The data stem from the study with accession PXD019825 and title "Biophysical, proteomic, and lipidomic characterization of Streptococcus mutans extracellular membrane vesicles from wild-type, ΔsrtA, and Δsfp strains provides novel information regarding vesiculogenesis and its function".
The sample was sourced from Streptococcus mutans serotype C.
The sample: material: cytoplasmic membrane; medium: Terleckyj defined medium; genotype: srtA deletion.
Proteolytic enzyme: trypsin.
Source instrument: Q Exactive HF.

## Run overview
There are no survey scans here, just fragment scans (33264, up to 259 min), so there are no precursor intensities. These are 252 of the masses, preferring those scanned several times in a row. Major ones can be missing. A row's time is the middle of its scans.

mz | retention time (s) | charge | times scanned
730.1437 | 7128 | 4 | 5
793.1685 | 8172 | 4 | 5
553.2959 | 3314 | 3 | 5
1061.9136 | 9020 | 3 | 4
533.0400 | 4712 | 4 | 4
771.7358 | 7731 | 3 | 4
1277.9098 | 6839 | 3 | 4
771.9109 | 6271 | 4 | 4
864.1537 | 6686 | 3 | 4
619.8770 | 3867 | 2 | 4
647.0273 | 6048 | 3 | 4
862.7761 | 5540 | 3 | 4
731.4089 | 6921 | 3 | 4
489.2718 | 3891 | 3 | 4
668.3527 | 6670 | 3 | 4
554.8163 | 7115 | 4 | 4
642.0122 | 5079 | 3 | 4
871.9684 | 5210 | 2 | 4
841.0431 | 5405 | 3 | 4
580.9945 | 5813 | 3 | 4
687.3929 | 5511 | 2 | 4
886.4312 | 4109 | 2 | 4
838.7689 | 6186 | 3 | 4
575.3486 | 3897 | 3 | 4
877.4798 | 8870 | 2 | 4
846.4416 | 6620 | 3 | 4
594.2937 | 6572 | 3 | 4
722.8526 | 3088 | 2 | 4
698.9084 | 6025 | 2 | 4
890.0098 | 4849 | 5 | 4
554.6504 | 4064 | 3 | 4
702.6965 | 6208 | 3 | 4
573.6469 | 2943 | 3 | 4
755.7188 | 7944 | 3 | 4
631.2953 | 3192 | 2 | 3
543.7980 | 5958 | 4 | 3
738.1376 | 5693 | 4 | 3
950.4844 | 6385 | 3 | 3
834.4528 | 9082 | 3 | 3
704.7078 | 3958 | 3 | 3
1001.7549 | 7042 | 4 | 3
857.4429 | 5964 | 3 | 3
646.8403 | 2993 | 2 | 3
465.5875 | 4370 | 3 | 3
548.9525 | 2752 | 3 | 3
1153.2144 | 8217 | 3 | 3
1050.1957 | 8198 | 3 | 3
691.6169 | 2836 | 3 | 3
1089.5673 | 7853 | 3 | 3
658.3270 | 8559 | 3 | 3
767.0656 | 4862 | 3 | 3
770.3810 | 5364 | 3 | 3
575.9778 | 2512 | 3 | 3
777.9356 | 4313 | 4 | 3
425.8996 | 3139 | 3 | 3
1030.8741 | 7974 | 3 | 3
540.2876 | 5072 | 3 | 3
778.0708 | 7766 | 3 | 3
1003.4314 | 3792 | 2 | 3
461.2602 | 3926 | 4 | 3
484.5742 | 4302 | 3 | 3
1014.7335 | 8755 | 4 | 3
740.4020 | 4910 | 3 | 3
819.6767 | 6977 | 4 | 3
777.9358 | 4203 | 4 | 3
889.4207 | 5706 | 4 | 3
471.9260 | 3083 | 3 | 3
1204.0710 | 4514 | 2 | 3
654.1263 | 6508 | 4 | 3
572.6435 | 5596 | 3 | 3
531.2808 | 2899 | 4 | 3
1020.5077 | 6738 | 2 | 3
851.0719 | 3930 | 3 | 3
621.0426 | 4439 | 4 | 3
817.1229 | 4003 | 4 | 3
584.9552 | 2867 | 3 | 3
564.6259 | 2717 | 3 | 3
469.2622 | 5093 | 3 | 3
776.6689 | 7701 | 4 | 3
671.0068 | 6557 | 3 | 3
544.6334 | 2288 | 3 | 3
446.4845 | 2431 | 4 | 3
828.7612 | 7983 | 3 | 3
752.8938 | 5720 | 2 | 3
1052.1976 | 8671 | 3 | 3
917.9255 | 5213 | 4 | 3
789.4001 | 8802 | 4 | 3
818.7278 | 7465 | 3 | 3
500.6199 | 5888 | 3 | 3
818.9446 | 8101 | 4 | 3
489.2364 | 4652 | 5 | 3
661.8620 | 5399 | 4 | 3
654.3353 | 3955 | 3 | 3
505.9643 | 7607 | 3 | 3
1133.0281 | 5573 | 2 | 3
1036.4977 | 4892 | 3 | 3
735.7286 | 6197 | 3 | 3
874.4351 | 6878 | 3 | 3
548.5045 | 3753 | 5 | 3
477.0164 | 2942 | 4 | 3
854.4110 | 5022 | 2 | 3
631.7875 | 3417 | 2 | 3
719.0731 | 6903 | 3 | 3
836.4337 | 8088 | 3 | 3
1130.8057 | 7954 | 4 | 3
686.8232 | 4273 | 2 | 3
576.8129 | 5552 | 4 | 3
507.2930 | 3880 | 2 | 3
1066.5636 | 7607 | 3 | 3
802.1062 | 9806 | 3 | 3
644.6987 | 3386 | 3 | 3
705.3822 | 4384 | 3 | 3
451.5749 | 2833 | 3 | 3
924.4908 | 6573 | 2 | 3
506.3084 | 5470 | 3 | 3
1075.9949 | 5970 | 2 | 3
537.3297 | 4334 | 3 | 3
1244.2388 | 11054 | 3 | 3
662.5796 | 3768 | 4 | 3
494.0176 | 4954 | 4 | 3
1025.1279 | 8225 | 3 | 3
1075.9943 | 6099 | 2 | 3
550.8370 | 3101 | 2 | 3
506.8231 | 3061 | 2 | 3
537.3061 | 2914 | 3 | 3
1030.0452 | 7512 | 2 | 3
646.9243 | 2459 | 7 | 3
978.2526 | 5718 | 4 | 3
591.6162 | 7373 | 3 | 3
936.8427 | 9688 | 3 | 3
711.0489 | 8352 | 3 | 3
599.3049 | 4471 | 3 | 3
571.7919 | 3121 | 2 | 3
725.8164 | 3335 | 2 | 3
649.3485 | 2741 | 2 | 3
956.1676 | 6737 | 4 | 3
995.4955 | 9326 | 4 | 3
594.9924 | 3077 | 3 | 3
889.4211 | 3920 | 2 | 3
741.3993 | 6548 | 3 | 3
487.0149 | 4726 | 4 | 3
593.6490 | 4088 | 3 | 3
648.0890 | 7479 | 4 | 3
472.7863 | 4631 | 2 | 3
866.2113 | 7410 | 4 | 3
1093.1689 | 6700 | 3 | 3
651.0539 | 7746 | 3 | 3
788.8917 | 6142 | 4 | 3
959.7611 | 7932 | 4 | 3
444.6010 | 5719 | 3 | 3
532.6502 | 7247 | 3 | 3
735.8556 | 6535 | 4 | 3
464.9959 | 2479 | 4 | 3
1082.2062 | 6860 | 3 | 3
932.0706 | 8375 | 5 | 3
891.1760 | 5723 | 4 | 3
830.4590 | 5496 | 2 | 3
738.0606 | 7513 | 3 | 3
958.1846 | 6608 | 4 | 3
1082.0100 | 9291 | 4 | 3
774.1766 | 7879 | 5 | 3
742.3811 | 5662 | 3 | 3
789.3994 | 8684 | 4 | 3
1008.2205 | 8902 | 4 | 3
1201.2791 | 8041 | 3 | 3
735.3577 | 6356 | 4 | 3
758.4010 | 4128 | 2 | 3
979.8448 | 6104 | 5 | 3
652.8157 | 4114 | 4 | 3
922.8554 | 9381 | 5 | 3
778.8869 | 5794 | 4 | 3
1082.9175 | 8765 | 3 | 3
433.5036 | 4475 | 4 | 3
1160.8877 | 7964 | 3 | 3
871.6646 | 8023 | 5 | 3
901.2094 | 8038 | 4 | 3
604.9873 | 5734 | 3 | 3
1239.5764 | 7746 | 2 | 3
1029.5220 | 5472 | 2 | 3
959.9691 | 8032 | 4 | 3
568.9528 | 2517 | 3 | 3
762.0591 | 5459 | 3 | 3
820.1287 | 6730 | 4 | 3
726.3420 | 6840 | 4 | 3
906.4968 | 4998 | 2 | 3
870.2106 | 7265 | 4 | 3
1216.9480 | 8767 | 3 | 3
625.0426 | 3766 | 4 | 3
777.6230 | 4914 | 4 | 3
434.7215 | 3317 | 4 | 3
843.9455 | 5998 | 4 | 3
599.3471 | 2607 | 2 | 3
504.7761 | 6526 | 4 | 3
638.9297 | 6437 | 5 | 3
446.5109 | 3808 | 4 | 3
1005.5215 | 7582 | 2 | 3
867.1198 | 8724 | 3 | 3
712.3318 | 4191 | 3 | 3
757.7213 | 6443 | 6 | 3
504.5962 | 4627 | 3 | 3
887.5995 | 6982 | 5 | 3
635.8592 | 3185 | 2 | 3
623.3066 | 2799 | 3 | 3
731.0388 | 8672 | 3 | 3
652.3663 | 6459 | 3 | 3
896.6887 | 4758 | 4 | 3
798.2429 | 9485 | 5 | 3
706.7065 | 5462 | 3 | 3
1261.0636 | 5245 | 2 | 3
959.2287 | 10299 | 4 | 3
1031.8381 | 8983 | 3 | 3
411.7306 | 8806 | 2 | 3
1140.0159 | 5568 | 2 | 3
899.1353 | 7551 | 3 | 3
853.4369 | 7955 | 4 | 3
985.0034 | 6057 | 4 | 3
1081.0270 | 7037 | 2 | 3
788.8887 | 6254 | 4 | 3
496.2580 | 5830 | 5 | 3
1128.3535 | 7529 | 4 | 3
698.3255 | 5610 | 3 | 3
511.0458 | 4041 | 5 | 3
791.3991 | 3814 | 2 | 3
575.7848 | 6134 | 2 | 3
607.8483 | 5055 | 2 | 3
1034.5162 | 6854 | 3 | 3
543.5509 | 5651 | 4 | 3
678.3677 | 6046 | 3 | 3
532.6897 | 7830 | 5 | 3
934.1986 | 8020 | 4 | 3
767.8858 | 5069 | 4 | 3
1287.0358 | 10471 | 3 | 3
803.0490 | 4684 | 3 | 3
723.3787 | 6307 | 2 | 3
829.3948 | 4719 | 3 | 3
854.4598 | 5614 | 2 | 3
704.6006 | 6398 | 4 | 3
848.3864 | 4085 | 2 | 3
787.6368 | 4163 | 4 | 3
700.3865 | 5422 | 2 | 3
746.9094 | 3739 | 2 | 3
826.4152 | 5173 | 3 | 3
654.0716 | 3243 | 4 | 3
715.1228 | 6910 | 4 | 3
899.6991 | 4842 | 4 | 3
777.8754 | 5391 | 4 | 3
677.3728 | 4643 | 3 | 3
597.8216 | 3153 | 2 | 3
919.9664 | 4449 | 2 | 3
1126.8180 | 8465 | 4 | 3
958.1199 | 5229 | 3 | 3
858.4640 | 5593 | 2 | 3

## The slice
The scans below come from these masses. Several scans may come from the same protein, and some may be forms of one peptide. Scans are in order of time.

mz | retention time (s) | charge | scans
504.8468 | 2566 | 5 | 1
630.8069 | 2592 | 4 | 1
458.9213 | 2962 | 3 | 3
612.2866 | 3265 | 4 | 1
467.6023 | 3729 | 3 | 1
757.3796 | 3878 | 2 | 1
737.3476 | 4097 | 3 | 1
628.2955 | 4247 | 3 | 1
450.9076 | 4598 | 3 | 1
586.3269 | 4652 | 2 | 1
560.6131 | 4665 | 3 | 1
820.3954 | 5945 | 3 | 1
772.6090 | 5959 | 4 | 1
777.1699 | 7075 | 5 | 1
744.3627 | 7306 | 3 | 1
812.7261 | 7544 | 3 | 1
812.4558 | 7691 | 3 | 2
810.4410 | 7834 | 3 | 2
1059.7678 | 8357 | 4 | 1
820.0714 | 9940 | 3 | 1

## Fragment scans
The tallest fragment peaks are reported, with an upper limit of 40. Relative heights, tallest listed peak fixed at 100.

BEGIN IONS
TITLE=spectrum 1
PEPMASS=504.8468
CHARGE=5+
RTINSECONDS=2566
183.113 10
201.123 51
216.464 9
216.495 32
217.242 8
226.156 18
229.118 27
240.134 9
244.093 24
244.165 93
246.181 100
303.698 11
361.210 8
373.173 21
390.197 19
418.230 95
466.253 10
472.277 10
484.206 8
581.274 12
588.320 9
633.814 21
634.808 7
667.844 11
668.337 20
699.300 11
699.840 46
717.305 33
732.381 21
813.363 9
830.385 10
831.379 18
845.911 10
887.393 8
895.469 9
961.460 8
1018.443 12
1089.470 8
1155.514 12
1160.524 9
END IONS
Putative peptide: KEDQTDIAAMKEHYQSGGLGDVK
Confidence: 0.90
Ions assigned: y2 at 246.18, y3 at 361.21, y4 at 418.23, y8 at 732.38, y16^2 at 845.91, b3 at 373.17, b6 at 717.31, b7 at 830.39, b2-18 at 240.13, b4-17 at 484.21, b6-18 at 699.30, b7-17 at 813.36

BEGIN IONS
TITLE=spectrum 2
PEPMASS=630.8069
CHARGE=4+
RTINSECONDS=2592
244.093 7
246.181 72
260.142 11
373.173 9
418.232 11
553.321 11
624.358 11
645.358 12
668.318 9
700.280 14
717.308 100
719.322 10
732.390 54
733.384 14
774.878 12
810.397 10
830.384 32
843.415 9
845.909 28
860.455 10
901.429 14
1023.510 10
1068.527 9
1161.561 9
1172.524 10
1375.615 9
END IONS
Same neutral mass as scan 1, in a different charge state and at about the same time. Recurring here: scan 1's b3, b6, b7, y2, y4, y8 and y16^2.
Putative peptide: KEDQTDIAAMKEHYQSGGLGDVK
Confidence: 0.99
Ions assigned: y2 at 246.18, y4 at 418.23, y7 at 645.36, y8 at 732.39, y9 at 860.46, y10 at 1023.51, y14^2 at 774.88, y15^2 at 810.40, y16^2 at 845.91, b3 at 373.17, b6 at 717.31, b7 at 830.38, b8 at 901.43, y9-17 at 843.42, b6-17 at 700.28, int DQ at 244.09, int MK at 260.14

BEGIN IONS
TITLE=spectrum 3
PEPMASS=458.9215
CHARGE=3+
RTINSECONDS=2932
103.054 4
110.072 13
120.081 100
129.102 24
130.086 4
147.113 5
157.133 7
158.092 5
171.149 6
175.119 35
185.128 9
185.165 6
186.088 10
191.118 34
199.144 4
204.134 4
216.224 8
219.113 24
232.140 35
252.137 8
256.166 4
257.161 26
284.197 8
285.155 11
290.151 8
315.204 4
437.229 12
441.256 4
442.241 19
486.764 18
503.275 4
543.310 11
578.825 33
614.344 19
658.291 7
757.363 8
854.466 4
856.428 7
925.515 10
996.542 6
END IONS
Putative peptide: IGNRKLYHMSR
Confidence: 0.25
Alternative assignments: something else 0.75
Ions assigned: y1 at 175.12, b3 at 285.16, b4 at 441.26, y1-17 at 158.09, a3 at 257.16, H immonium at 110.07

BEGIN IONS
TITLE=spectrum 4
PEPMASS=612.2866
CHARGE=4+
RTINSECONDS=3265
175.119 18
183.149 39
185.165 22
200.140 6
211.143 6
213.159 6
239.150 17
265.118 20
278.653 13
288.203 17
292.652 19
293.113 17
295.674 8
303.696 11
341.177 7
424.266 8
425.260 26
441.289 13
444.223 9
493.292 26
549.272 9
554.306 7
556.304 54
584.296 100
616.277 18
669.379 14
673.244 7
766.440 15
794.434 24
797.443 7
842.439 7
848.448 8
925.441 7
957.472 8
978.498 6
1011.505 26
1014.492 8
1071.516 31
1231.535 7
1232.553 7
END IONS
Putative peptide: VRPAC(cam)PIYEEC(cam)GGC(cam)QIMHLR
Confidence: 0.99
Ions assigned: y1 at 175.12, y2 at 288.20, y3 at 425.26, y4 at 556.30, y4^2 at 278.65, y5 at 669.38, y6 at 797.44, y7 at 957.47, y8 at 1014.49, y9 at 1071.52, y10 at 1231.54, y10^2 at 616.28, b4 at 424.27, b5 at 584.30, b5^2 at 292.65, b6^2 at 341.18, b7 at 794.43, b2-17 at 239.15, a7 at 766.44, int PI-28 at 183.15, int PI at 211.14, int YE-28 at 265.12, int YE at 293.11

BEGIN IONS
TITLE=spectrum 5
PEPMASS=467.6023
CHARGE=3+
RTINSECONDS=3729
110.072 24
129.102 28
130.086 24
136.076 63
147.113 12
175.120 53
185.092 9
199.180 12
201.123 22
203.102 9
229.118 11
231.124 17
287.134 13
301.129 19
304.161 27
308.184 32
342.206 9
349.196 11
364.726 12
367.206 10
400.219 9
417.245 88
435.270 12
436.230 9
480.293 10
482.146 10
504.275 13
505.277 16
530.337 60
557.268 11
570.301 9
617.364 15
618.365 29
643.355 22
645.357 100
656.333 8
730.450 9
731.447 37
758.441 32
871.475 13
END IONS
Putative peptide: TKHYLLDILER
Confidence: 0.98
Ions assigned: y1 at 175.12, y2 at 304.16, y3 at 417.25, y4 at 530.34, y5 at 645.36, y6 at 758.44, b3 at 367.21, b5 at 643.36, b7 at 871.48, b7^2 at 436.23, y2-17 at 287.13, y3-17 at 400.22, b3-18 at 349.20, int LD-28 at 201.12, int LD at 229.12, int HY at 301.13, H immonium at 110.07, Y immonium at 136.08

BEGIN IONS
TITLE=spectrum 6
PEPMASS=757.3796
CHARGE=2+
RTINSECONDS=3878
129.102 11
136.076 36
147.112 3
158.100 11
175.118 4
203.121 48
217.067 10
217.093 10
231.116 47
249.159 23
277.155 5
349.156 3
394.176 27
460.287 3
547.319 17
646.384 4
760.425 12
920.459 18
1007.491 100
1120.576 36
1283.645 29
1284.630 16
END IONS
Putative peptide: MVYISC(cam)NVSTLAR
Confidence: 0.99
Ions assigned: y1 at 175.12, y4 at 460.29, y5 at 547.32, y6 at 646.38, y7 at 760.43, y8 at 920.46, y9 at 1007.49, y10 at 1120.58, y11 at 1283.65, b2 at 231.12, b3 at 394.18, a2 at 203.12, int YI-28 at 249.16, int YI at 277.16, Y immonium at 136.08

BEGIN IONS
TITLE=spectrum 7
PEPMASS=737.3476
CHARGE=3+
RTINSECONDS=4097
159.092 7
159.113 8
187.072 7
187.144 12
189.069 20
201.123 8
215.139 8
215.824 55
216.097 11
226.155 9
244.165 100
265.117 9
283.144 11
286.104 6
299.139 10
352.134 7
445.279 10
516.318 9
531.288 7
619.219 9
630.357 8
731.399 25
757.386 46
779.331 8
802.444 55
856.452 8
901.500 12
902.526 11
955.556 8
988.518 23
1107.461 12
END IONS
Putative peptide: MGYTNTYYEMGKAENVIPK selected as M+1
Confidence: 0.55
Alternative assignments: something else 0.45
Ions assigned: y2 at 244.17, y9 at 955.56, b2 at 189.07, b3 at 352.13, y2-18 at 226.16

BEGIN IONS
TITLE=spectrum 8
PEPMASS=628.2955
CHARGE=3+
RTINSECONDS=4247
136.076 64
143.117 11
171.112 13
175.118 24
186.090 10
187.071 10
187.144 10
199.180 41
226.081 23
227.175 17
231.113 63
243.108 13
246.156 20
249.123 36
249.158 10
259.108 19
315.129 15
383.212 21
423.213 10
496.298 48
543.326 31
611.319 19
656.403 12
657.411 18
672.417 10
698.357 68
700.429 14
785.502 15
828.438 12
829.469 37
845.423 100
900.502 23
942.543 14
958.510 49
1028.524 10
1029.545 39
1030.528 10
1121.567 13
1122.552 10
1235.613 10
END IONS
Putative peptide: EFENQNYLFSDLHAR
Confidence: 0.99
Ions assigned: y1 at 175.12, y2 at 246.16, y3 at 383.21, y4 at 496.30, y5 at 611.32, y6 at 698.36, y7 at 845.42, y7^2 at 423.21, y8 at 958.51, y9 at 1121.57, y10 at 1235.61, b2-18 at 259.11, a2 at 249.12, int NQ at 243.11, Y immonium at 136.08

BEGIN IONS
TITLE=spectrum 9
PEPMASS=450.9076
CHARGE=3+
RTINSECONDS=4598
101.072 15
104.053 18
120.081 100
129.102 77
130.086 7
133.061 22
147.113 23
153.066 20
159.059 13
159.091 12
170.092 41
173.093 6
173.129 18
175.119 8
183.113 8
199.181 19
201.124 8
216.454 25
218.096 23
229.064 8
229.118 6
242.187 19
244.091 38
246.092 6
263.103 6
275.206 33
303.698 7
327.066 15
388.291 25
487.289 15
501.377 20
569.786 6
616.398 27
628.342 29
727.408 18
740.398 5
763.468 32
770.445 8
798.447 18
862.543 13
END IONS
Putative peptide: NMDQVFDILKK
Confidence: 0.99
Ions assigned: y1 at 147.11, y2 at 275.21, y3 at 388.29, y4 at 501.38, y5 at 616.40, y6 at 763.47, y7 at 862.54, b2 at 246.09, y1-18 at 129.10, y1-17 at 130.09, y8-17^2 at 487.29, b2-17 at 229.06, a2 at 218.10, int DI-28 at 201.12, int DI at 229.12, int LK at 242.19, int DQ at 244.09, int FD at 263.10, Q immonium at 101.07, M immonium at 104.05, F immonium at 120.08

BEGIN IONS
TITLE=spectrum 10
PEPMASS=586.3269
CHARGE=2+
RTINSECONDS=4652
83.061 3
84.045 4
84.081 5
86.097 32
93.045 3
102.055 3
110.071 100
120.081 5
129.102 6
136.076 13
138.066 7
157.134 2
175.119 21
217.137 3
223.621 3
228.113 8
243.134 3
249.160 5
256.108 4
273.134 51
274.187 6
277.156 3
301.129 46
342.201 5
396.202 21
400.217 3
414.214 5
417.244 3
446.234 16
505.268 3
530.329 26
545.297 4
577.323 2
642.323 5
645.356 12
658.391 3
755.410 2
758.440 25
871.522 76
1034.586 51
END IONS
Against scan 5, this peptide measures about 229.15 Da lighter. Shared peaks include that scan's y1, y3, y4, y5 and y6. Moved by the same mass: scan 5's b5 to 414.21 (b3 here), b7 to 642.32 (b5 here).
Putative peptide: HYLLDILER
Confidence: 0.99
Ions assigned: y1 at 175.12, y3 at 417.24, y4 at 530.33, y5 at 645.36, y6 at 758.44, y7 at 871.52, y8 at 1034.59, b2 at 301.13, b3 at 414.21, b5 at 642.32, b6 at 755.41, y3-17 at 400.22, b3-18 at 396.20, a2 at 273.13, prec-18^2 at 577.32, int LE at 243.13, int YL-28 at 249.16, int YL at 277.16, int LLD at 342.20, int YLLD at 505.27, E-18 immonium at 84.05, L/I immonium at 86.10, E immonium at 102.06, H immonium at 110.07, Y immonium at 136.08

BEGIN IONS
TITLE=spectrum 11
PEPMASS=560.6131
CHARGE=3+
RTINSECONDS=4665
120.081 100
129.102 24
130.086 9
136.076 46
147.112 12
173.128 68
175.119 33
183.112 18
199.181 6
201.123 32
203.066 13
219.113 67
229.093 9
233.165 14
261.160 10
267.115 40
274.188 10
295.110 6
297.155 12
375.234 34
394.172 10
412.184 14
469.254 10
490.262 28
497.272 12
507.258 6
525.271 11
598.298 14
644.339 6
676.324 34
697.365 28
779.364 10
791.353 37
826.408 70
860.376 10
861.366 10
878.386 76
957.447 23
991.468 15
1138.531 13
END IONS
Putative peptide: SLGNGIFLSDDADTVR
Confidence: 0.99
Ions assigned: y1 at 175.12, y2 at 274.19, y3 at 375.23, y4 at 490.26, y6 at 676.32, y7 at 791.35, y8 at 878.39, y9 at 991.47, y10 at 1138.53, b2 at 201.12, y8-18 at 860.38, b2-18 at 183.11, b5-17 at 412.18, b6-17 at 525.27, a2 at 173.13, int SD at 203.07, int GNG at 229.09, int IF-28 at 233.17, int IF at 261.16, F immonium at 120.08

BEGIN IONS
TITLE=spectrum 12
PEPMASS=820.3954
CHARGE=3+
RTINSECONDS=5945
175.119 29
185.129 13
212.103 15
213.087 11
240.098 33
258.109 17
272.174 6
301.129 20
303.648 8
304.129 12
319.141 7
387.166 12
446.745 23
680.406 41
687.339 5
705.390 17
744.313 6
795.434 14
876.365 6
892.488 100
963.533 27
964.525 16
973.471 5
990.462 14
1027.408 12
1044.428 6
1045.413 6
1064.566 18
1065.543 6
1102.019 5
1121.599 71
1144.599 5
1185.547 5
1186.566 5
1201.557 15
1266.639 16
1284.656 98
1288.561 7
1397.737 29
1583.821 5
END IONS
Putative peptide: EQFGNWNWIYGTAPDYTIKR
Confidence: 0.99
Ions assigned: y1 at 175.12, y5 at 680.41, y6 at 795.43, y7 at 892.49, y7^2 at 446.75, y8 at 963.53, y9 at 1064.57, y10 at 1121.60, y11 at 1284.66, y12 at 1397.74, y13 at 1583.82, b2 at 258.11, b7 at 876.37, y11-18 at 1266.64, b2-18 at 240.10, b3-18 at 387.17, b6-18 at 744.31, b8-18 at 1044.43, b8-17 at 1045.41, int PD at 213.09, int NW at 301.13, int FGN at 319.14

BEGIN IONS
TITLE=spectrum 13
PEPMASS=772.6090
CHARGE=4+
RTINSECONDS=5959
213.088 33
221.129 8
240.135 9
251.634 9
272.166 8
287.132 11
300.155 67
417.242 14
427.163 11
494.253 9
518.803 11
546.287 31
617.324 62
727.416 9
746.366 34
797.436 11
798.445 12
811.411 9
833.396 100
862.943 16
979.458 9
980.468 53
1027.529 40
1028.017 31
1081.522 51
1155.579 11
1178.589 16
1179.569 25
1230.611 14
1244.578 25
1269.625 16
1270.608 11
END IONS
Putative peptide: DALLEQVKEENPDMTEYTFSEAELER selected as M+1
Confidence: 0.85
Alternative assignments: something else 0.15
Ions assigned: y3 at 417.24, y4 at 546.29, y5 at 617.32, y6 at 746.37, y7 at 833.40, y8 at 980.47, y9 at 1081.52, y10 at 1244.58, b3 at 300.16, b10 at 1155.58, b11 at 1269.63, y2-17 at 287.13, int PD at 213.09

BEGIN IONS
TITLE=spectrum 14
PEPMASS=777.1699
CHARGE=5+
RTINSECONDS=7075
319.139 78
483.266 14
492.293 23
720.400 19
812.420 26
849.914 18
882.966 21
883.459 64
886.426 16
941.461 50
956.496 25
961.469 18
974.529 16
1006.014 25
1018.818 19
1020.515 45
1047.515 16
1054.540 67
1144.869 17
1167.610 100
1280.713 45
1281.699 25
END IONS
Putative peptide: VMSMYTDPNHIRVEDPGQIEGN(deam)MVFHYLDIFGR
Confidence: 0.40
Alternative assignments: VMSMYTDPNHIRVEDPGQIEGNMVFHYLDIFGR selected as M+1 0.25; VMSMYTDPNHIRVEDPGQ(deam)IEGNMVFHYLDIFGR 0.10; something else 0.25
Ions assigned (top candidate): y4 at 492.29, y6 at 720.40, y7 at 883.46, y8 at 1020.52, y9 at 1167.61, y14^2 at 849.91, y18^2 at 1047.52, y26^3 at 1018.82, y16-18^2 at 961.47

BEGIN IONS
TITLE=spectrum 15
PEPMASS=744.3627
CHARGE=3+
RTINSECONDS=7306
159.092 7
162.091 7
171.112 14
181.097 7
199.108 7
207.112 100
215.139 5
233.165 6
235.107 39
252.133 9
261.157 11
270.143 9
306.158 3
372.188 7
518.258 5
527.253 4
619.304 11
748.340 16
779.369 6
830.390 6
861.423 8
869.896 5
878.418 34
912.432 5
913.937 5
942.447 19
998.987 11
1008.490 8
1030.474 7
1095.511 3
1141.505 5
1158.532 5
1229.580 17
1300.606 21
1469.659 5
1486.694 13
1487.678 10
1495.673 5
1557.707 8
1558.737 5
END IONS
Putative peptide: no confident match

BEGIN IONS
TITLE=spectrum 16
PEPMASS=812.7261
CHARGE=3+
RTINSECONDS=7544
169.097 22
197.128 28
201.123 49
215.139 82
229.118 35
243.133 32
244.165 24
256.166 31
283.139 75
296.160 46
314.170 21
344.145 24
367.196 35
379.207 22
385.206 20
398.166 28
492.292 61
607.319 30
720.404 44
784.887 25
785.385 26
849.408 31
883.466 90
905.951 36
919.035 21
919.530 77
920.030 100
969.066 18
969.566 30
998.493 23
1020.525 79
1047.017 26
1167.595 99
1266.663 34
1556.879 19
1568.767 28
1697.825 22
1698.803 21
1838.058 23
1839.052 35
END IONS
Putative peptide: VEDPGQIEGNMVFHYLDIFGR
Confidence: 0.99
Ions assigned: y3 at 379.21, y4 at 492.29, y5 at 607.32, y6 at 720.40, y7 at 883.47, y8 at 1020.53, y9 at 1167.60, y10 at 1266.66, y13 at 1568.77, y13^2 at 784.89, y14^2 at 849.41, y15^2 at 905.95, y17^2 at 998.49, y18^2 at 1047.02, b2 at 229.12, b3 at 344.15, a2 at 201.12, int IE-28 at 215.14, int IE at 243.13, int PGQ at 283.14, int DPGQ at 398.17, y13^2 13C at 785.39

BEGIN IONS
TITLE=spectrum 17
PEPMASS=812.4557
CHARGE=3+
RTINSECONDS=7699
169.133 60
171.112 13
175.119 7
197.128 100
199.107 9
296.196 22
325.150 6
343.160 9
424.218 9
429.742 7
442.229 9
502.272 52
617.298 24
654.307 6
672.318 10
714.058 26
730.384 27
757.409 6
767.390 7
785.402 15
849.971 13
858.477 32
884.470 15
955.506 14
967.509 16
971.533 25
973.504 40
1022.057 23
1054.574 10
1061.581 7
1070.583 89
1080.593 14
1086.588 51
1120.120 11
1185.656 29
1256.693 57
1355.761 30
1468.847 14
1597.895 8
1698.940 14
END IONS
Putative peptide: LHLGHYVGSLKNRVLLQNENK selected as M+3
Confidence: 0.25
Alternative assignments: something else 0.75
Ions assigned: y7 at 858.48, y7^2 at 429.74, y11 at 1355.76, y12 at 1468.85, b18^2 at 1022.06, b19^2 at 1086.59

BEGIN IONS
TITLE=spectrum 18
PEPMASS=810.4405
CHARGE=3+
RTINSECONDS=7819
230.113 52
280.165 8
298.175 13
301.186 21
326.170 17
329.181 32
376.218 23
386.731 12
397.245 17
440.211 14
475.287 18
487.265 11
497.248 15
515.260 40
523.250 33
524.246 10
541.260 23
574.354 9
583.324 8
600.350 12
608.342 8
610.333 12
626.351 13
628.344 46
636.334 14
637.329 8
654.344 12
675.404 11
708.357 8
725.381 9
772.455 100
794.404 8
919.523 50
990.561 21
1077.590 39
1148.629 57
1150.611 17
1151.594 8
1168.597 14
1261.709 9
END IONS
Putative peptide: unassigned

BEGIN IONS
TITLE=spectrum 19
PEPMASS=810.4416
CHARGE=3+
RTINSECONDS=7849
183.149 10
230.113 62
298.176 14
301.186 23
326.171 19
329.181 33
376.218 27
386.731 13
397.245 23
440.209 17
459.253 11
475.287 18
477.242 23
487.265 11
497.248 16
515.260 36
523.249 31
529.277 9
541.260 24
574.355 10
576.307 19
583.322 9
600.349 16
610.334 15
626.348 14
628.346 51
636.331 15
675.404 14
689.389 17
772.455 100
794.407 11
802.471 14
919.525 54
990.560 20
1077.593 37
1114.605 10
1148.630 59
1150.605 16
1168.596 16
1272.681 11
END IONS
Putative peptide: unknown

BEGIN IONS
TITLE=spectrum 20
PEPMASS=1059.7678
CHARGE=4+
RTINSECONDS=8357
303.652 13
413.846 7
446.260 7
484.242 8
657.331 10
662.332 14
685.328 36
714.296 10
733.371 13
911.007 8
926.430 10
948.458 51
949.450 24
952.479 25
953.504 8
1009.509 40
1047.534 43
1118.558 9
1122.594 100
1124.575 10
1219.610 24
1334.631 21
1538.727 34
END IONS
Putative peptide: unknown

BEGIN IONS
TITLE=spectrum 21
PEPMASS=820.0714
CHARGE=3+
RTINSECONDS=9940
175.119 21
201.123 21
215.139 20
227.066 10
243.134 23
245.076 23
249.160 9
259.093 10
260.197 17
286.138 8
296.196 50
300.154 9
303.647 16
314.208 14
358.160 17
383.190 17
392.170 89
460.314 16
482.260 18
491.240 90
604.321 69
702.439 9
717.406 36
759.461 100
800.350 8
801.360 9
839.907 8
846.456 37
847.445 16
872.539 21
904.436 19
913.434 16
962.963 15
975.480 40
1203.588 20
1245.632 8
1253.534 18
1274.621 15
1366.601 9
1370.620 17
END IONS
Putative peptide: IYGDFFGIGDVADIEELLVGC(cam)R
Confidence: 0.99
Ions assigned: y1 at 175.12, y3 at 392.17, y4 at 491.24, y5 at 604.32, y6 at 717.41, y7 at 846.46, y8 at 975.48, y10 at 1203.59, y11 at 1274.62, b7 at 800.35, b8 at 913.43, b13 at 1370.62, a2 at 249.16, int IE-28 at 215.14, int IE at 243.13, int EE at 259.09, int IGD at 286.14, int ADI at 300.15, int DIE at 358.16

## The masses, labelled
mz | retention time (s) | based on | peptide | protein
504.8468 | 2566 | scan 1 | KEDQTDIAAMKEHYQSGGLGDVK | trpS
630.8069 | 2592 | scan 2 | KEDQTDIAAMKEHYQSGGLGDVK | trpS
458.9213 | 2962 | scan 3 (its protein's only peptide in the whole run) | IGNRKLYHMSR (only a guess) | Non-ribosomal peptide synthetase (A0A4V1GQH0), if the peptide is right (rests on one peptide)
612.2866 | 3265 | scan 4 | VRPAC(cam)PIYEEC(cam)GGC(cam)QIMHLR | SMU_1779c
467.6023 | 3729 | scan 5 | TKHYLLDILER | trpS
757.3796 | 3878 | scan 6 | MVYISC(cam)NVSTLAR | a variant or close relative of SMU_1779c
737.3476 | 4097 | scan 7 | MGYTNTYYEMGKAENVIPK selected as M+1 (uncertain) | SMU_1779c, if the peptide is right
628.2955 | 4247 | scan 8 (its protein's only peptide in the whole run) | EFENQNYLFSDLHAR | bglA (rests on one peptide)
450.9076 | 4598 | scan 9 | NMDQVFDILKK | a variant or close relative of trpS
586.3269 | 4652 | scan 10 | HYLLDILER | trpS
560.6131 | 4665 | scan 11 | SLGNGIFLSDDADTVR | trpS
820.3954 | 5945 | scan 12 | EQFGNWNWIYGTAPDYTIKR | lipoate--protein ligase (A0AAX1K295)
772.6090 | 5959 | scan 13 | DALLEQVKEENPDMTEYTFSEAELER selected as M+1 | lipoate--protein ligase (A0AAX1K295)
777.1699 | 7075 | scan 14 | VMSMYTDPNHIRVEDPGQIEGN(deam)MVFHYLDIFGR (only a guess) | trpS, if the peptide is right
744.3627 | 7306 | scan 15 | unknown | -
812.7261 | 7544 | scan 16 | VEDPGQIEGNMVFHYLDIFGR | trpS
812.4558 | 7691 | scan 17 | LHLGHYVGSLKNRVLLQNENK selected as M+3 (only a guess) | trpS, if the peptide is right
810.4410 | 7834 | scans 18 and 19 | unknown | -
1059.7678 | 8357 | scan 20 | unknown | -
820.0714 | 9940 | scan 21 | IYGDFFGIGDVADIEELLVGC(cam)R | lipoate--protein ligase (A0AAX1K295)

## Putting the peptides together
- Scans 1, 2, 5, 9, 10, 11 and 16: 6 peptides of Tryptophan--tRNA ligase (trpS, Q8DRR1) or of its close relatives. Scans 14 and 17 may belong here too.
- Scans 4 and 6: 2 peptides of Uncharacterized RNA methyltransferase SMU_1779c (SMU_1779c, Q8DSK3) or of its close relatives. Scan 7 may belong here too.
- Scans 12, 13 and 21: 3 peptides of lipoate--protein ligase (IGS65_008310, A0AAX1K295). These scans cover residues 199-224, 231-250 and 275-296 of its 329 residues.